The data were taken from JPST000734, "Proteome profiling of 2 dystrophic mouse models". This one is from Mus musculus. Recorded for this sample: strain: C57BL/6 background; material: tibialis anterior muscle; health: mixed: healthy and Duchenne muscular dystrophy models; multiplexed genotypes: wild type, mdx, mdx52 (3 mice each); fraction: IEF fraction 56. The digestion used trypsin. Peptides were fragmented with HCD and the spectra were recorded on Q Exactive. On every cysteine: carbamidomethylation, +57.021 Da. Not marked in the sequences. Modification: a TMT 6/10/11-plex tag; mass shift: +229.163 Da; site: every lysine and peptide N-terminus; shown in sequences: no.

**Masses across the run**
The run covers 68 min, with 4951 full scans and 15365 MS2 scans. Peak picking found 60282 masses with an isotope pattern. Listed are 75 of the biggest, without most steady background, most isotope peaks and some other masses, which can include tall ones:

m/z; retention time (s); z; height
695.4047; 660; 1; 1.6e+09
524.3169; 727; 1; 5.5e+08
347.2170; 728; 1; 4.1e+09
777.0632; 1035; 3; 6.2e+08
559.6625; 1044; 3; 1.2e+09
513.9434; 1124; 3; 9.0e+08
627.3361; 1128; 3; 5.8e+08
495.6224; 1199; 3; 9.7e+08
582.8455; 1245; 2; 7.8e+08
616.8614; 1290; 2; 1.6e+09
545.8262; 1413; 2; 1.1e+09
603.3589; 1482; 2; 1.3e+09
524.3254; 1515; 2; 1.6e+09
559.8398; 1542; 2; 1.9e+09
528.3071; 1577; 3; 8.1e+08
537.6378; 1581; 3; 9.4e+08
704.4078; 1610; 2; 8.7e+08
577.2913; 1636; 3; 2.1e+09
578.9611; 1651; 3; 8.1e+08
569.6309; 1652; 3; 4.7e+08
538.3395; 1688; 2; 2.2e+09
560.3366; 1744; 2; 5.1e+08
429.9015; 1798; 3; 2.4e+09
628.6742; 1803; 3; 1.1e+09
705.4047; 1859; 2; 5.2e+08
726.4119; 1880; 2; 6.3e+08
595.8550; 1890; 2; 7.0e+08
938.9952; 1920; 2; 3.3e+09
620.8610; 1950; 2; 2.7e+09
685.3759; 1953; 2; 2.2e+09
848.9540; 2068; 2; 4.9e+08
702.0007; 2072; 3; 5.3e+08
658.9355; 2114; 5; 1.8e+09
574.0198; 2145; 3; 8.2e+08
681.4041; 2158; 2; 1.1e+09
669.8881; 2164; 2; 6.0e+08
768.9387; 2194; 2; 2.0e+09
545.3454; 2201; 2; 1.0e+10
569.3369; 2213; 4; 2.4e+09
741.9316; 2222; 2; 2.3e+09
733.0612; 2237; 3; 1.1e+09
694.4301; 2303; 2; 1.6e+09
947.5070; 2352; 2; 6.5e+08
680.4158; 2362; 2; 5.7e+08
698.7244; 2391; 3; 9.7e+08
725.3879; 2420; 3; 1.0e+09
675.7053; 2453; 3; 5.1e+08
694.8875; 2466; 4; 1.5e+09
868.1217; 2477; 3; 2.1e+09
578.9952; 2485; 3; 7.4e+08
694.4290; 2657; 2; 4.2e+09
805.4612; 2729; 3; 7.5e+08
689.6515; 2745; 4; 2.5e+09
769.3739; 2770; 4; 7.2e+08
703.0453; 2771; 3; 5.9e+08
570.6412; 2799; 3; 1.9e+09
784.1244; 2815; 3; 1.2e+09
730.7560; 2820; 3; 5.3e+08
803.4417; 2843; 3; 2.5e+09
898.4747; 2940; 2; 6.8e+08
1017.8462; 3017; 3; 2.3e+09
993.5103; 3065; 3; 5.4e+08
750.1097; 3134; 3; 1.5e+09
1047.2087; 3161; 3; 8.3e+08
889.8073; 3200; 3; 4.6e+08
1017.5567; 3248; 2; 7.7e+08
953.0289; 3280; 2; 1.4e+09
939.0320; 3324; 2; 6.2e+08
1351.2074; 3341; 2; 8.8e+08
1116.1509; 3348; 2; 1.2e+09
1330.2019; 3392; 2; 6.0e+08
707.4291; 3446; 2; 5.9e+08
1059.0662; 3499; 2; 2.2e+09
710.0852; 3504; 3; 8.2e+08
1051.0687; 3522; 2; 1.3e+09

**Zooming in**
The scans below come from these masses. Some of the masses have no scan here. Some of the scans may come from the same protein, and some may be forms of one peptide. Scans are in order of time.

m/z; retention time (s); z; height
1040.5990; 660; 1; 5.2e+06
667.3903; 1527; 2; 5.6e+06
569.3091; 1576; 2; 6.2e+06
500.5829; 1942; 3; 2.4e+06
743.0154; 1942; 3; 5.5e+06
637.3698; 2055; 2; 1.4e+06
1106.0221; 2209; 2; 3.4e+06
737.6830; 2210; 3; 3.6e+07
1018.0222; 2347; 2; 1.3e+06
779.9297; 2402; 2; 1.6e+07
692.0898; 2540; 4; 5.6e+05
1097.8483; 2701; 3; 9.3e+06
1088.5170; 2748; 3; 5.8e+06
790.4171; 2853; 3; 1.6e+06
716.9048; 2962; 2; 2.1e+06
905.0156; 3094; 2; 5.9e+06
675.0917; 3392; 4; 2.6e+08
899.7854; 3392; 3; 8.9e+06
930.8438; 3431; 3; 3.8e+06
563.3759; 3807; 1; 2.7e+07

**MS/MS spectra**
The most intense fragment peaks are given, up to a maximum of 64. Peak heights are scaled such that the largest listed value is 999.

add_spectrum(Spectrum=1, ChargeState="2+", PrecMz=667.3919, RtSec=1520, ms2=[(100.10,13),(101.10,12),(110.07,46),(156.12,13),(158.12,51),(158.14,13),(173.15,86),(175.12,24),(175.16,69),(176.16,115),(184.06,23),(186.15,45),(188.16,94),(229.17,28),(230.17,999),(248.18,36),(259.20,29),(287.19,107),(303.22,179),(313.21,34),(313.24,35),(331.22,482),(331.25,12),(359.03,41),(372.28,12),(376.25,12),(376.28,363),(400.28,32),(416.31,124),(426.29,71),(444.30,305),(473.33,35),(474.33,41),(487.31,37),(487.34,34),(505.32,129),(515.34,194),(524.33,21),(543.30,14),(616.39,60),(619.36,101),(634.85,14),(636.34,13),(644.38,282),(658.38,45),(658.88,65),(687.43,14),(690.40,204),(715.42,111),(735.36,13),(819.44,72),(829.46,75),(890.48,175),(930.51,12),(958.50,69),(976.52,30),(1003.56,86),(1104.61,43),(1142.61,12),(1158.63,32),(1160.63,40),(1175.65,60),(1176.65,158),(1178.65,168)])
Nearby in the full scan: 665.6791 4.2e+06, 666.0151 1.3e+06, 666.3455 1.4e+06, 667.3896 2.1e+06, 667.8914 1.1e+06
Peak assignments: tag ion (230.17); a1 (303.22); b1 (331.22); y1 (376.28); a2 (416.31); b2-H2O (426.29); b2 (444.30); y2-H2O (487.31); a3 (487.34); y2 (505.32); b3 (515.34); a4 (616.39); y3 (619.36); b4 (644.38); prec-H2O 2+ (658.38); prec-NH3 2+ (658.88); a5 (687.43); y4 (690.40); b5 (715.42); y5 (819.44); b6 (829.46); y6 (890.48); a7 (930.51); b7 (958.50); y7 (1003.56)
Proposed sequence: TIAEANEK - very strong

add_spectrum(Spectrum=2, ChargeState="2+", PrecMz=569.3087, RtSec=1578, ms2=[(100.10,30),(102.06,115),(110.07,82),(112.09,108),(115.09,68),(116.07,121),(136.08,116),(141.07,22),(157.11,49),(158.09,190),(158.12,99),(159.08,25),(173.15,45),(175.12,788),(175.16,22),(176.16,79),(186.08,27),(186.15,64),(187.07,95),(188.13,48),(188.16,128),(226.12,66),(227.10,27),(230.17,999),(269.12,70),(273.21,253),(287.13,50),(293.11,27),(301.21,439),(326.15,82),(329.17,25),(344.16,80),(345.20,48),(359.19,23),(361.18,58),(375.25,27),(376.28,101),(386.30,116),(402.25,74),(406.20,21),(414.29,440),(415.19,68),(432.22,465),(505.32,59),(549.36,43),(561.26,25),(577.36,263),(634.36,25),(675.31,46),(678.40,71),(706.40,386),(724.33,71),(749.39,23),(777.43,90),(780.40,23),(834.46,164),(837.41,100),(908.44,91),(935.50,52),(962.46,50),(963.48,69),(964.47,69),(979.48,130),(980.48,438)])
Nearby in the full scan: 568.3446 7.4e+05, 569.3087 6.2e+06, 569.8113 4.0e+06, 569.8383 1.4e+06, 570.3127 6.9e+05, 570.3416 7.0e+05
Peak assignments: imm. E (102.06); imm. R-NH3 (112.09); imm. Y (136.08); y1-H2O (157.11); y1-NH3 (158.09); internal-GE-CO (159.08); y1 (175.12); internal-GE (187.07); tag ion (230.17); a1 (273.21); y2-NH3 (287.13); internal-YE (293.11); b1 (301.21); y3-NH3 (344.16); y3 (361.18); a2 (386.30); internal-LYE (406.20); b2 (414.29); y4-NH3 (415.19); y4 (432.22); a3 (549.36); y5 (561.26); b3 (577.36); a4 (678.40); b4 (706.40); y6 (724.33); b5 (777.43); b6 (834.46); y7 (837.41)
Proposed sequence: ALYEAGER - very strong

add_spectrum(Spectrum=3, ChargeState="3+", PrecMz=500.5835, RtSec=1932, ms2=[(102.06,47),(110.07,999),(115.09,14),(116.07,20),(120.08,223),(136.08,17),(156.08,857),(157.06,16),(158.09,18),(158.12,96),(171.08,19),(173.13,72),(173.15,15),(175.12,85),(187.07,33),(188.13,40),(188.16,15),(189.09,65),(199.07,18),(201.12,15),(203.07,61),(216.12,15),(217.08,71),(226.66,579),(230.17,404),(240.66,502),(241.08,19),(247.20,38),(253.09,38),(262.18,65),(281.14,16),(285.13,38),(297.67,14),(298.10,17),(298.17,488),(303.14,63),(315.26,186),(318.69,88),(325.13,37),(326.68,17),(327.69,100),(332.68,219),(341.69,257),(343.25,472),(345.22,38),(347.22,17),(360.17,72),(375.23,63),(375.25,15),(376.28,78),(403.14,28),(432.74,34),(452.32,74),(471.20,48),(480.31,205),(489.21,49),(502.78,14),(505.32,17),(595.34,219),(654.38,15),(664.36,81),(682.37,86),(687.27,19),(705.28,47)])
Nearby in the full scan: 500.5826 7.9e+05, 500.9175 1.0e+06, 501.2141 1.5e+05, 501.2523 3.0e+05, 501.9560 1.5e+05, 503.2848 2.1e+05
Peak assignments: imm. E (102.06); imm. H (110.07); imm. F (120.08); y1 (156.08); internal-SI-CO (173.13); internal-EG (187.07); internal-SE-CO (189.09); internal-SE-H2O (199.07); internal-SI (201.12); internal-DS (203.07); internal-SE (217.08); tag ion (230.17); b2 2+ (240.66); internal-HD (253.09); y2-H2O (285.13); b3 2+ (298.17); y2 (303.14); a1 (315.26); b4-H2O 2+ (332.68); b4 2+ (341.69); b1 (343.25); y3 (360.17); internal-SEEG (403.14); b6-H2O 2+ (432.74); a2 (452.32); y4-H2O (471.20); b2 (480.31); y4 (489.21); b3 (595.34); a4 (654.38); b4-H2O (664.36); b4 (682.37); y6-H2O (687.27); y6 (705.28)
Proposed sequence: LHDSISEEGFH - very strong

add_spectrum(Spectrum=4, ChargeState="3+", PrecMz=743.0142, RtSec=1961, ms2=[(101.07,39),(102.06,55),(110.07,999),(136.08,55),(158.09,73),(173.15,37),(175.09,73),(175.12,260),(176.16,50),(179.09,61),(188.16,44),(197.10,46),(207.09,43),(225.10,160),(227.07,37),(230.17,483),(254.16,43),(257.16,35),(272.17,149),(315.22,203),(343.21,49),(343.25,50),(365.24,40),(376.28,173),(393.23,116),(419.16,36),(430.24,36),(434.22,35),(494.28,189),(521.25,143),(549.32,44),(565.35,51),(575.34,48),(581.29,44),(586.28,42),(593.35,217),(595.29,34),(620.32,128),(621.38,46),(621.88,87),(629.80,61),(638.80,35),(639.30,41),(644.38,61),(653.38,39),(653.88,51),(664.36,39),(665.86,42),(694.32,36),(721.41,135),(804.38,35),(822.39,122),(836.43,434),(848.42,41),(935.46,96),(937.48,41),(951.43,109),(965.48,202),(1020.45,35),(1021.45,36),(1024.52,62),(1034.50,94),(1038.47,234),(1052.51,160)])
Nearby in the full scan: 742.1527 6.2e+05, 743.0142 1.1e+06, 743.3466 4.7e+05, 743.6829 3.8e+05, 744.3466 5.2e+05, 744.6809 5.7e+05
Peak assignments: imm. Q (101.07); imm. E (102.06); imm. H (110.07); imm. Y (136.08); y1-NH3 (158.09); y1 (175.12); internal-SH-CO (197.10); internal-SH-H2O (207.09); internal-SH (225.10); tag ion (230.17); y2-NH3 (257.16); a1 (365.24); b1 (393.23); internal-SEW[+15.9949] (419.16); y3 (434.22); b2 (494.28); y4 (521.25); a3 (565.35); b3-H2O (575.34); b8-H2O 2+ (586.28); b3 (593.35); b8 2+ (595.29); y5 (620.32); b9-H2O 2+ (629.80); b9 2+ (638.80); b9 2+ 13C (639.30); b10-H2O 2+ (694.32); b4 (721.41); y6 (822.39); b5 (836.43); a6 (937.48); y7 (951.43); b6 (965.48); y8-H2O (1020.45); y8-H2O 13C (1021.45); a7 (1024.52); b7-H2O (1034.50); y8 (1038.47); b7 (1052.51)
Proposed sequence: YTVQDESHSEW[+15.9949]VSCVR - strong

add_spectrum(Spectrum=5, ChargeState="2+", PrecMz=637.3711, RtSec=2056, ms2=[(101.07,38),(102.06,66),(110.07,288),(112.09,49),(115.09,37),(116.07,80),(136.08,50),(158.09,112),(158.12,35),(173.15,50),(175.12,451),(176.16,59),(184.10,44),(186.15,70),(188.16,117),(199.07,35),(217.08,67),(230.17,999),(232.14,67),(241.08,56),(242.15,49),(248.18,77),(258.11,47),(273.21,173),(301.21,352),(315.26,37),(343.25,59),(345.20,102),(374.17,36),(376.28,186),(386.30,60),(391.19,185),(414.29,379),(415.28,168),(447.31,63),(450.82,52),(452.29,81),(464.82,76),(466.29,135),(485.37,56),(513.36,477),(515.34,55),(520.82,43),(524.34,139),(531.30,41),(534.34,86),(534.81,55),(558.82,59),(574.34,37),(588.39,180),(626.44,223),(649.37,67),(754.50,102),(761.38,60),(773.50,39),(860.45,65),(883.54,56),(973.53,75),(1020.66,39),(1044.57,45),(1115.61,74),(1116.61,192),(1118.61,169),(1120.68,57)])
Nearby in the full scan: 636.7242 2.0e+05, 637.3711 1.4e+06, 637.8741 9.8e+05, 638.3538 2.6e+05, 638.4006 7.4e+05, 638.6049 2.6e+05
Peak assignments: imm. Q (101.07); imm. E (102.06); imm. R-NH3 (112.09); y1-NH3 (158.09); y1 (175.12); tag ion (230.17); a1 (273.21); b1 (301.21); y3-NH3 (374.17); a2 (386.30); y3 (391.19); b2 (414.29); a3 (485.37); b3 (513.36); b4 (626.44); b5 (754.50); y6 (761.38); y7 (860.45); b6 (883.54); y8 (973.53)
Proposed sequence: ALVIQESER - very strong

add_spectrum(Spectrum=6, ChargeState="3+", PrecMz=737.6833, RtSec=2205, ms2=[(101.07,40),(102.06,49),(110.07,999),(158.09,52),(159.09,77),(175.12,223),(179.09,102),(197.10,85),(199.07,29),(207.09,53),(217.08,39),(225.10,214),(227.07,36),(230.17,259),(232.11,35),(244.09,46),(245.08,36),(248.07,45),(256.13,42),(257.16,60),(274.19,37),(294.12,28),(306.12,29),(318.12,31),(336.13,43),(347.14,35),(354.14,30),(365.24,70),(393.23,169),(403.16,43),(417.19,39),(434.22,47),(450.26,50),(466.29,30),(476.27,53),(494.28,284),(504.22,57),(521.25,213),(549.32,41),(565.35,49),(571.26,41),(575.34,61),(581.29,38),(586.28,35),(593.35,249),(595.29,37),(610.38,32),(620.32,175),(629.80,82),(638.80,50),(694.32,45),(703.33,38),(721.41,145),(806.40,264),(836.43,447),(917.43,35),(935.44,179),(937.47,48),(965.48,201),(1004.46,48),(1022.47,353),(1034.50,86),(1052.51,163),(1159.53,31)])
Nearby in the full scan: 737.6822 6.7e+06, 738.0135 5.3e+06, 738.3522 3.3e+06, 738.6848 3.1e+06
Relative to scan 4, this peptide measures about 15.99 Da lighter. The peaks in common include scan 4's b6, b7, b8 2+, b9 2+, y1, y3, y4 and y5. Shifted by that mass: scan 4's y6 to 806.40, y7 to 935.44, y8 to 1022.47.
Peak assignments: imm. Q (101.07); imm. E (102.06); imm. H (110.07); y1-NH3 (158.09); imm. W (159.09); y1 (175.12); internal-SH-CO (197.10); internal-ES-H2O (199.07); internal-SH-H2O (207.09); internal-ES (217.08); internal-SH (225.10); internal-DE-H2O (227.07); tag ion (230.17); internal-QD (244.09); internal-DE (245.08); internal-SC (248.07); y2-NH3 (257.16); y2 (274.19); internal-ESH-H2O (336.13); internal-VSC (347.14); internal-ESH (354.14); a1 (365.24); b1 (393.23); internal-SEW (403.16); y3-NH3 (417.19); y3 (434.22); a2 (466.29); b2-H2O (476.27); b2 (494.28); y4-NH3 (504.22); y4 (521.25); a3 (565.35); y9-H2O 2+ (571.26); b3-H2O (575.34); b8-H2O 2+ (586.28); b3 (593.35); b8 2+ (595.29); y5 (620.32); b9-H2O 2+ (629.80); b9 2+ (638.80); b10-H2O 2+ (694.32); b10 2+ (703.33); b4 (721.41); y6 (806.40); b5 (836.43); y7-H2O (917.43); y7 (935.44); b6 (965.48); y8-H2O (1004.46); y8 (1022.47); b7-H2O (1034.50); b7 (1052.51); y9 (1159.53)
Proposed sequence: YTVQDESHSEWVSCVR - very strong

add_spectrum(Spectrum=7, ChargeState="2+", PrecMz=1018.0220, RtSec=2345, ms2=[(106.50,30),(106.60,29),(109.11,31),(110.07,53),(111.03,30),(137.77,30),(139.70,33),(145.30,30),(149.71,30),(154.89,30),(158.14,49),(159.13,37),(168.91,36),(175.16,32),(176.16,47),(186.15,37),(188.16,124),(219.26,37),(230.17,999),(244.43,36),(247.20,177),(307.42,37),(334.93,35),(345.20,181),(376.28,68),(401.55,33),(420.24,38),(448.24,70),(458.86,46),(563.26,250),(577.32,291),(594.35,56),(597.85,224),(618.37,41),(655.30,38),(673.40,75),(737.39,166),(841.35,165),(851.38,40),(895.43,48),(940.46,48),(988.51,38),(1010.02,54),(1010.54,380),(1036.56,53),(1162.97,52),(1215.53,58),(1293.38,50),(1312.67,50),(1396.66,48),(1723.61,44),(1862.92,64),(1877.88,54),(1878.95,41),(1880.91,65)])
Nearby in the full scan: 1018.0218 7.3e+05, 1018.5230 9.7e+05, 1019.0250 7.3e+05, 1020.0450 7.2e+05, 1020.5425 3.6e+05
Peak assignments: no assignments
Proposed sequence: no reliable match

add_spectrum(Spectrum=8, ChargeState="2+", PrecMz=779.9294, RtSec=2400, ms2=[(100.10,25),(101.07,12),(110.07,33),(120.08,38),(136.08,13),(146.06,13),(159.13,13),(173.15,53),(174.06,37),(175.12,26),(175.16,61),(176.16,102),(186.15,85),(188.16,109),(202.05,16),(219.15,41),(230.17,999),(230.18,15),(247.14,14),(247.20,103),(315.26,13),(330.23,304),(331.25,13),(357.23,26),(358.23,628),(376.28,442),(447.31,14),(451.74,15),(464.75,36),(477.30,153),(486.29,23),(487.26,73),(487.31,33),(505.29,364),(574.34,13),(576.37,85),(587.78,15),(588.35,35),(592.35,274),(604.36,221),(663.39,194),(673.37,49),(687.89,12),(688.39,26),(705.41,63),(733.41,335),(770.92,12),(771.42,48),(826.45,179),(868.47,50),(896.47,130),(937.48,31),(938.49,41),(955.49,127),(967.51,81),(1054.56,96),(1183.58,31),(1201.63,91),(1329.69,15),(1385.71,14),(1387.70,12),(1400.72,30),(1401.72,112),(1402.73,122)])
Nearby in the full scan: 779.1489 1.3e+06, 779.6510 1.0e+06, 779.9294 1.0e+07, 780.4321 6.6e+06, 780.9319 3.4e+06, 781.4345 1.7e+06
Peak assignments: imm. Q (101.07); imm. F (120.08); imm. Y (136.08); internal-FV-CO (219.15); tag ion (230.17); internal-FV (247.14); a1 (330.23); b1 (358.23); y1 (376.28); a2 (477.30); y2-H2O (487.31); b2 (505.29); y3-H2O (574.34); a3 (576.37); y3 (592.35); b3 (604.36); y4 (663.39); a4 (705.41); b4 (733.41); prec-H2O 2+ (770.92); prec-NH3 2+ (771.42); y5 (826.45); a5 (868.47); b5 (896.47); y6-H2O (937.48); y6 (955.49); b6 (967.51); b8 (1183.58); y8 (1201.63)
Proposed sequence: QFVEYASEK - very strong

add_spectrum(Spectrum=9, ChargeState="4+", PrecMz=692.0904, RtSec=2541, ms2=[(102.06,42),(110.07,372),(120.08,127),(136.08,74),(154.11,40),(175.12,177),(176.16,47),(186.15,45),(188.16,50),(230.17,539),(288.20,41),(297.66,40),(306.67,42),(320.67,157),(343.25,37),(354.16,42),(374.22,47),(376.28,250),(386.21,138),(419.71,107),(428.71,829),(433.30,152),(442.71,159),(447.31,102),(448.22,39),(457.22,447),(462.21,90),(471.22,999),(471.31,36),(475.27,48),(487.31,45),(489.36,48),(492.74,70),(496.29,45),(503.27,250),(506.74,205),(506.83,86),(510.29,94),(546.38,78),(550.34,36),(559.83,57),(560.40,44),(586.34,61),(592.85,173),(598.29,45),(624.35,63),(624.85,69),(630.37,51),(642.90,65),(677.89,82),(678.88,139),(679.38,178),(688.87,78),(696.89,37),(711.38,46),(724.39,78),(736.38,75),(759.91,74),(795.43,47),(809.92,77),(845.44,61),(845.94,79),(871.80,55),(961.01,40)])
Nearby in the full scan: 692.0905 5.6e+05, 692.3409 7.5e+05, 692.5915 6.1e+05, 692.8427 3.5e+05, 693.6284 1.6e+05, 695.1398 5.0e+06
Peak assignments: imm. E (102.06); imm. H (110.07); imm. F (120.08); tag ion (230.17); b4 2+ (320.67); b2 (374.22); y1 (376.28); y2 (433.30); b6 2+ (442.71); b7-H2O 2+ (462.21); b7 2+ (471.22); a3 (475.27); b3 (503.27); b8 2+ (506.74); y3 (546.38); y9-CH4SO 2+ (592.85); y9 2+ (624.85)
Proposed sequence: SGEHD[-18.0106]FGAAFDGDGDRNM[+15.9949]ILGK - weak

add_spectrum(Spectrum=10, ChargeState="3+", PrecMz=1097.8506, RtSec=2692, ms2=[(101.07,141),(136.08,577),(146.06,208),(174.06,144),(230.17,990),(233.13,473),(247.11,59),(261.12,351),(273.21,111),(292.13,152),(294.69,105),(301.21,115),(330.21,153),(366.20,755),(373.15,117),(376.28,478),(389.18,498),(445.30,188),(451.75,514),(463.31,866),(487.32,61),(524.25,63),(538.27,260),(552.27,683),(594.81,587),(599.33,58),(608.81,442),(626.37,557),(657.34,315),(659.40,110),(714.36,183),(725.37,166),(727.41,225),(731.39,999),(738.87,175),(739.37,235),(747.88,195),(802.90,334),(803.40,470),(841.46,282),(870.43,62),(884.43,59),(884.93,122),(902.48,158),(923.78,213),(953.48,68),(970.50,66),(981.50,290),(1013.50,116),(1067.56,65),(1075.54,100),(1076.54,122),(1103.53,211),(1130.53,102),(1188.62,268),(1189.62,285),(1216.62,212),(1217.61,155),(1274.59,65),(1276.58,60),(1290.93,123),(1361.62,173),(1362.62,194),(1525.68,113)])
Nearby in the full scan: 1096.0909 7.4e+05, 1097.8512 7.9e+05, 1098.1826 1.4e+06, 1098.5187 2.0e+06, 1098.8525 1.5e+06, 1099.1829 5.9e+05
Peak assignments: imm. Q (101.07); imm. Y (136.08); tag ion (230.17); internal-PY-CO (233.13); internal-PY (261.12); internal-YQ (292.13); b4 2+ (366.20); internal-GPW[+31.9898] (373.15); y1 (376.28); internal-PYQ (389.18); y2-H2O (445.30); y2 (463.31); b2 (487.32); b7 2+ (552.27); b3-NH3 (599.33); b8 2+ (608.81); y3 (626.37); b9 2+ (657.34); b4-NH3 (714.36); y4 (727.41); b4 (731.39); b10 2+ (738.87); b10 2+ 13C (739.37); b11 2+ (802.90); b11 2+ 13C (803.40); y5 (841.46); b12 2+ (884.43); b12 2+ 13C (884.93); y6-NH3 (953.48); y6 (970.50); a7 (1075.54); a7 13C (1076.54); b7 (1103.53); y7 (1130.53); a8 (1188.62); a8 13C (1189.62); b8 (1216.62); y9 (1274.59); y10 (1361.62); y10 13C (1362.62)
Proposed sequence: TREDGPW[+31.9898]IPYQYYSGSCENTYSK - strong

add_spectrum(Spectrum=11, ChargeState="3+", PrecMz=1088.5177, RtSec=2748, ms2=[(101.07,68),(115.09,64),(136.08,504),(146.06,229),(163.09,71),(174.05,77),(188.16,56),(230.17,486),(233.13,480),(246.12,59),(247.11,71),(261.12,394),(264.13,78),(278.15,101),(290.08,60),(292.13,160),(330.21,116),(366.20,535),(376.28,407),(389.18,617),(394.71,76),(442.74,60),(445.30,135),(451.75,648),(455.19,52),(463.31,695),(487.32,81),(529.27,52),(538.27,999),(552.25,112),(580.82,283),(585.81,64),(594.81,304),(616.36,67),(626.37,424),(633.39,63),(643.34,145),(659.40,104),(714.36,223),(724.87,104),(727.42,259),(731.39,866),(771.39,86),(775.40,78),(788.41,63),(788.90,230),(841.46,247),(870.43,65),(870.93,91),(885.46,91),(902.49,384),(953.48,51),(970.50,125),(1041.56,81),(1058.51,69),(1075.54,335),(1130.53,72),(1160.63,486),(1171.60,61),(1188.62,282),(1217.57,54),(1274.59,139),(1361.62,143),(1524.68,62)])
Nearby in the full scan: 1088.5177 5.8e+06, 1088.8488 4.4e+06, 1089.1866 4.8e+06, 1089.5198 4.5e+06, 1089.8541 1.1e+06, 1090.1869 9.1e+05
Compared with scan 10, the neutral mass is about 28.00 Da lighter. The peaks in common include scan 10's y2, y3, y4, y5, y6, y7, y9 and y10. Shifted by that mass, divided by the ion's charge: that scan's b7 to 1075.54, b7 2+ to 538.27, b8 to 1188.62, b8 2+ to 594.81, b9 2+ to 643.34.
Peak assignments: imm. Q (101.07); imm. Y (136.08); tag ion (230.17); internal-PY-CO (233.13); internal-PY (261.12); internal-YQ-CO (264.13); internal-CE (290.08); internal-YQ (292.13); b4 2+ (366.20); y1 (376.28); internal-PYQ (389.18); b5 2+ (394.71); y2-H2O (445.30); internal-YQY (455.19); y2 (463.31); b2 (487.32); b7-H2O 2+ (529.27); b7 2+ (538.27); internal-PYQY (552.25); b8-H2O 2+ (585.81); b8 2+ (594.81); b3 (616.36); y3 (626.37); b9 2+ (643.34); b4-NH3 (714.36); b10 2+ (724.87); y4 (727.42); b4 (731.39); b5-NH3 (771.39); b5 (788.41); b11 2+ (788.90); y5 (841.46); b12 2+ (870.43); b12 2+ 13C (870.93); b6 (885.46); y6-NH3 (953.48); y6 (970.50); b7-NH3 (1058.51); b7 (1075.54); y7 (1130.53); a8 (1160.63); b8-NH3 (1171.60); b8 (1188.62); y8 (1217.57); y9 (1274.59); y10 (1361.62); y11 (1524.68)
Proposed sequence: TREDGPW[+3.9949]IPYQYYSGSCENTYSK - strong

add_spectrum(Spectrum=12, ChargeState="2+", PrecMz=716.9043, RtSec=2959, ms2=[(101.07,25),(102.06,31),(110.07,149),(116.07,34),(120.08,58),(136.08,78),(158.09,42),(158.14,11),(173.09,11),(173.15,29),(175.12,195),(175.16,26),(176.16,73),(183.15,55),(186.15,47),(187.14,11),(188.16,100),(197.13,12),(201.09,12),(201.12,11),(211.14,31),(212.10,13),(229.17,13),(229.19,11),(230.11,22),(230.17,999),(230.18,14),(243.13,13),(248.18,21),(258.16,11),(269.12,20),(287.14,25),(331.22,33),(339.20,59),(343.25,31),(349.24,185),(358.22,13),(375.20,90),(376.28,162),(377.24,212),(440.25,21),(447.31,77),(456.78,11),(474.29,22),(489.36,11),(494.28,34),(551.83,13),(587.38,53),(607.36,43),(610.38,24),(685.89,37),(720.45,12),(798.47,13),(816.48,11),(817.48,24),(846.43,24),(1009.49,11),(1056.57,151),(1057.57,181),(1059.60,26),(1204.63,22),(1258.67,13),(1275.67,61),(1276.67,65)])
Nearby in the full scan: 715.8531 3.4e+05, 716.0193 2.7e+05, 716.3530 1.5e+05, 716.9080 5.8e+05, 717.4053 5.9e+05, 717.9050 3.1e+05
Peak assignments: imm. Q (101.07); imm. E (102.06); imm. F (120.08); y1-NH3 (158.09); y1 (175.12); tag ion (230.17); y2-NH3 (287.14); internal-PIQ (339.20); a1 (349.24); y3 (375.20); b1 (377.24); internal-PIQT (440.25); b2 (474.29); b3 (587.38); b5-H2O (798.47); b5 (816.48); y7 (846.43); y9 (1056.57); y9 13C (1057.57)
Proposed sequence: FPIQTLEAER - very strong

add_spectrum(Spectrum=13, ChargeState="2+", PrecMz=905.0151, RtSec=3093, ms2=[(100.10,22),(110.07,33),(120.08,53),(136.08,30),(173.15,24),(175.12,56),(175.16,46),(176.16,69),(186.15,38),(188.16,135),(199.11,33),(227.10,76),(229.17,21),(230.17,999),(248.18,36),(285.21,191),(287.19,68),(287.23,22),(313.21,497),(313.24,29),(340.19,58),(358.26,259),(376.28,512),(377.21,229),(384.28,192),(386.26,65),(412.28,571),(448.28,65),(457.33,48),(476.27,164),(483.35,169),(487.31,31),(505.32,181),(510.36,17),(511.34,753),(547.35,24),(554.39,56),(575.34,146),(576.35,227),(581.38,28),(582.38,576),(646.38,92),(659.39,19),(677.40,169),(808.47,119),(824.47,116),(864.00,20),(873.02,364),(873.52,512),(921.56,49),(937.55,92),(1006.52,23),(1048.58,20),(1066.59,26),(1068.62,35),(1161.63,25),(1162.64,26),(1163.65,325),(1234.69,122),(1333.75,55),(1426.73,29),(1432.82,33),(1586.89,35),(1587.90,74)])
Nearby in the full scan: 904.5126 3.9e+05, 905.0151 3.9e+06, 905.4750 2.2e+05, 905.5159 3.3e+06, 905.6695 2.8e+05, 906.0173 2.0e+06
Peak assignments: imm. F (120.08); tag ion (230.17); internal-PEL (340.19); y1-H2O (358.26); y1 (376.28); b1 (377.21); b2-CH4SO (412.28); a2 (448.28); b2 (476.27); y2-H2O (487.31); y2 (505.32); b3-CH4SO (511.34); a3 (547.35); b3 (575.34); y3 (576.35); b4-CH4SO (582.38); b4 (646.38); y4-H2O (659.39); y4 (677.40); b6-CH4SO (808.47); y5 (824.47); prec-CH4SO 2+ (873.02); prec-CH4SO 2+ 13C (873.52); b7-CH4SO (921.56); y6 (937.55); y7-H2O (1048.58); y7 (1066.59); b8-CH4SO (1068.62); y8 (1163.65); y9 (1234.69); y10 (1333.75); y11 (1432.82)
Proposed sequence: M[+15.9949]VVAPELFTAEK - very strong

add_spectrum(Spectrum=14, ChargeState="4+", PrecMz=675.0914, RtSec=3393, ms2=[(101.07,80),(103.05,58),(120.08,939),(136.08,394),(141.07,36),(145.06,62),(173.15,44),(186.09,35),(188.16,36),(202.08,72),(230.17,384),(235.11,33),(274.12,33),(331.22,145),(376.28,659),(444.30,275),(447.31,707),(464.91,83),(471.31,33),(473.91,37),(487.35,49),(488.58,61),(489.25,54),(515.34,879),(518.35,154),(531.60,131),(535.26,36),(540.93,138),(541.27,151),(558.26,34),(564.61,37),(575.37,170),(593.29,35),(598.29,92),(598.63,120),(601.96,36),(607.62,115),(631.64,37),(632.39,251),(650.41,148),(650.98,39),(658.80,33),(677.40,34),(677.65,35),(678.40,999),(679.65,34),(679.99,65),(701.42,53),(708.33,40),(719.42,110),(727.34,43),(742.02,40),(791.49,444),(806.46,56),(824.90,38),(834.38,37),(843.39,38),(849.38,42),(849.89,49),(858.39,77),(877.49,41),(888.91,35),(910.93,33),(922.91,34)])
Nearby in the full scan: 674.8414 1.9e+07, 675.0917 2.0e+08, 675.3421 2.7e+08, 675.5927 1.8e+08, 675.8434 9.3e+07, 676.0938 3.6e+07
Peak assignments: imm. Q (101.07); imm. F (120.08); imm. Y (136.08); internal-SG (145.06); internal-GGA (186.09); internal-SGG (202.08); tag ion (230.17); internal-AY (235.11); b1 (331.22); y1 (376.28); b2 (444.30); y2 (447.31); a3 (487.35); b3 (515.34); y3 (518.35); y10 2+ (558.26); y4 (575.37); y5 (632.39); a4 (650.41); b4 (678.40); y6-H2O (701.42); y6 (719.42); b5 (791.49); y7 (806.46); y8 (877.49)
Proposed sequence: TLAYLFSGAQTAEAEASSGGAAK and a calcium ion in place of two protons (+37.947 Da), position not fixed by the fragments - strong

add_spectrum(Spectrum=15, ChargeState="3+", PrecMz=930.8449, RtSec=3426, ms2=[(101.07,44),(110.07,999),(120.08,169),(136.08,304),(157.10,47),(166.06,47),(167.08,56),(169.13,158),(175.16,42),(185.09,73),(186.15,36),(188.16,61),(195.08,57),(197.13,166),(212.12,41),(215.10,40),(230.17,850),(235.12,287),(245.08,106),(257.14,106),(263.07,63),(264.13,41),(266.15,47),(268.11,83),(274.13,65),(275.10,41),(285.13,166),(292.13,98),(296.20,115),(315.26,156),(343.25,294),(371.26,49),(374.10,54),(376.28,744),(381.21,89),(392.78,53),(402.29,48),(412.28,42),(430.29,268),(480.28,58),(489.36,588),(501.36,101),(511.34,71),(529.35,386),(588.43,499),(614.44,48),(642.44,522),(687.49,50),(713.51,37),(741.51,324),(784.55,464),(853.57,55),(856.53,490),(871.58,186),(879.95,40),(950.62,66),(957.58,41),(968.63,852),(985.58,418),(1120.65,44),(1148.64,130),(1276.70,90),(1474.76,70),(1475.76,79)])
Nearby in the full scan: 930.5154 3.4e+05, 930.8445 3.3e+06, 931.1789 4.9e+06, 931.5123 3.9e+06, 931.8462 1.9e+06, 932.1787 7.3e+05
Peak assignments: imm. Q (101.07); imm. H (110.07); imm. F (120.08); imm. Y (136.08); internal-PS-CO (157.10); internal-PS-H2O (167.08); internal-PV-CO (169.13); internal-PS (185.09); internal-PV (197.13); internal-VD (215.10); tag ion (230.17); internal-HP (235.12); internal-DE (245.08); internal-FH-CO (257.14); internal-M[+15.9949]D (263.07); internal-YQ-CO (264.13); internal-FH (285.13); internal-YQ (292.13); internal-PVV (296.20); a1 (315.26); b1 (343.25); y1 (376.28); internal-PSPV (381.21); y5 2+ (392.78); a2 (402.29); b2-H2O (412.28); b2 (430.29); internal-PSPVV (480.28); y2 (489.36); a3 (501.36); b3-H2O (511.34); b3 (529.35); y3 (588.43); a4 (614.44); b4 (642.44); y4 (687.49); a5 (713.51); b5 (741.51); y5 (784.55); y6-H2O (853.57); b6 (856.53); y6 (871.58); y7-H2O (950.62); a7 (957.58); y7 (968.63); b7 (985.58); a8 (1120.65); b8 (1148.64); b9 (1276.70); b11-CH4SO (1474.76); b11-CH4SO 13C (1475.76)
Proposed sequence: LSVLVDEYQM[+15.9949]DFHPSPVVLK - very strong

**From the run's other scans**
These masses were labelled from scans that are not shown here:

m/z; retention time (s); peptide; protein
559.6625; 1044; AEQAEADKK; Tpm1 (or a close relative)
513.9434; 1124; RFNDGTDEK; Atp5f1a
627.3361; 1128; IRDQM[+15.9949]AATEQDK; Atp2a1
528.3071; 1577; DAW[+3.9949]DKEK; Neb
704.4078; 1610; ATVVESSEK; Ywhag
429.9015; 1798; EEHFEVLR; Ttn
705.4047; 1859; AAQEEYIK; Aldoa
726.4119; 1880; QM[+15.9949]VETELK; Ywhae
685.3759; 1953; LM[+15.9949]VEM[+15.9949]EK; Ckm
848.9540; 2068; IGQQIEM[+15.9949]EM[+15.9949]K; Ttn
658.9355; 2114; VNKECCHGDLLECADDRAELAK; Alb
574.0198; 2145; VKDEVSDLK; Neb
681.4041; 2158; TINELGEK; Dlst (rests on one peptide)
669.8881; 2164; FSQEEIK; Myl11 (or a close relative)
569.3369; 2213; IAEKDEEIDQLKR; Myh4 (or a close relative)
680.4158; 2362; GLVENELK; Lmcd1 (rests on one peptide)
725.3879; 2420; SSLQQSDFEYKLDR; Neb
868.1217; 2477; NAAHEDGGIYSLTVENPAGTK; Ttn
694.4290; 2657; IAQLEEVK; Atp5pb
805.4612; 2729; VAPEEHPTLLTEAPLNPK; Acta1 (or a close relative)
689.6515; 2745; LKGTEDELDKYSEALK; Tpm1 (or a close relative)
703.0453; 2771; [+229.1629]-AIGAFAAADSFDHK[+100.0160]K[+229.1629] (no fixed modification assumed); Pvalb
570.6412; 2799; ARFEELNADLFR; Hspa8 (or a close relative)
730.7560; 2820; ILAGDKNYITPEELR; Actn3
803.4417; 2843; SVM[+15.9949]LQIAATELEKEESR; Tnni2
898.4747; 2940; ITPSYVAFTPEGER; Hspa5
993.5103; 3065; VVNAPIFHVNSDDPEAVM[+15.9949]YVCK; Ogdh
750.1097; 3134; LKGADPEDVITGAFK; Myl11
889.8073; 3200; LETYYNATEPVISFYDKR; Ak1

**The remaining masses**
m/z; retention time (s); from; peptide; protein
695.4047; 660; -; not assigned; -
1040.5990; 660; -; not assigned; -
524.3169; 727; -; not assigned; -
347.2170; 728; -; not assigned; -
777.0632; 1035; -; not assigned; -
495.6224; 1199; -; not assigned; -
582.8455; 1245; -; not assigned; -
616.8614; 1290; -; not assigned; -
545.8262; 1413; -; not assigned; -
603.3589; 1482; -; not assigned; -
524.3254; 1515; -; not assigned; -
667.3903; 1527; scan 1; TIAEANEK; Lamc1
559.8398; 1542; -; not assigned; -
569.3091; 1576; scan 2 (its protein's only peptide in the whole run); ALYEAGER; Anxa1 (rests on one peptide)
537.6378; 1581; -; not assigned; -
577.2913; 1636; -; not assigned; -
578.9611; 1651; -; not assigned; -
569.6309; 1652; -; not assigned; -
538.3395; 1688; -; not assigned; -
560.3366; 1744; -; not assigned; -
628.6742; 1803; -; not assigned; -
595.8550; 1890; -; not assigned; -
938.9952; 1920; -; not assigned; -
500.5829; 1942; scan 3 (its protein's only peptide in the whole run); LHDSISEEGFH; Camk2g (or a close relative) (rests on one peptide)
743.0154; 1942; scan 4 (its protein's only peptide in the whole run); YTVQDESHSEW[+15.9949]VSCVR; Rack1 (rests on one peptide)
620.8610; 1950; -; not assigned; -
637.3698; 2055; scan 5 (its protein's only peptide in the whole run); ALVIQESER; Ehmt2 (rests on one peptide)
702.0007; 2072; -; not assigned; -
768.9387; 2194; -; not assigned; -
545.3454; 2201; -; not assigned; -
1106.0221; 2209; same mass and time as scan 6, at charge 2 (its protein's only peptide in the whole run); YTVQDESHSEWVSCVR; Rack1 (rests on one peptide)
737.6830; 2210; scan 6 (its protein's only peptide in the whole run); YTVQDESHSEWVSCVR; Rack1 (rests on one peptide)
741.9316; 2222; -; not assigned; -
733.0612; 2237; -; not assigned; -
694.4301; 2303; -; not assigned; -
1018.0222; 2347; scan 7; not assigned; -
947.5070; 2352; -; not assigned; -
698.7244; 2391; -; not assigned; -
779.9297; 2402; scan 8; QFVEYASEK; Mfn2
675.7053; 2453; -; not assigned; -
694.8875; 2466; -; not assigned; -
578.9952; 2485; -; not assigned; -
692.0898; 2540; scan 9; SGEHD[-18.0106]FGAAFDGDGDRNM[+15.9949]ILGK (only a guess); Pgm1, if the peptide is right
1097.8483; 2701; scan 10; TREDGPW[+31.9898]IPYQYYSGSCENTYSK; Lamc1
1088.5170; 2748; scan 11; TREDGPW[+3.9949]IPYQYYSGSCENTYSK; Lamc1
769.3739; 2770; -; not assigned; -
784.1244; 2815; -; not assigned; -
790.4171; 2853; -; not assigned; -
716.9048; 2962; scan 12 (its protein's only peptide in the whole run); FPIQTLEAER; Apobr (rests on one peptide)
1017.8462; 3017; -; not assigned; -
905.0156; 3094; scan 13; M[+15.9949]VVAPELFTAEK; Agl
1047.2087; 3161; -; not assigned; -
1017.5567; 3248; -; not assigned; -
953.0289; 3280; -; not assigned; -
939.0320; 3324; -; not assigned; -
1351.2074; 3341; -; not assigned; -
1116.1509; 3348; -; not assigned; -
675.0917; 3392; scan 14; TLAYLFSGAQTAEAEASSGGAAK and a calcium ion in place of two protons (+37.947 Da), position not fixed by the fragments; Myh2
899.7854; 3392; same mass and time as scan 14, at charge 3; TLAYLFSGAQTAEAEASSGGAAK, carrying a calcium ion in place of two protons (+37.947 Da) at an undetermined site; Myh2
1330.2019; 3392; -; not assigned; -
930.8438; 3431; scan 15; LSVLVDEYQM[+15.9949]DFHPSPVVLK; Mfn2
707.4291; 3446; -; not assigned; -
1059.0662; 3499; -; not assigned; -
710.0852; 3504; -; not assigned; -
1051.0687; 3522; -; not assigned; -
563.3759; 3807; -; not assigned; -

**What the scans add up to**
- Scans 1, 10 and 11: 2 peptides of Laminin subunit gamma-1 (Lamc1, P02468). These scans cover residues 164-186 and 1395-1402 of its 1607 residues.
- Scans 8 and 15: 2 peptides of Mitofusin-2 (Mfn2, Q80U63). These scans cover residues 441-460 and 664-672 of its 757 residues.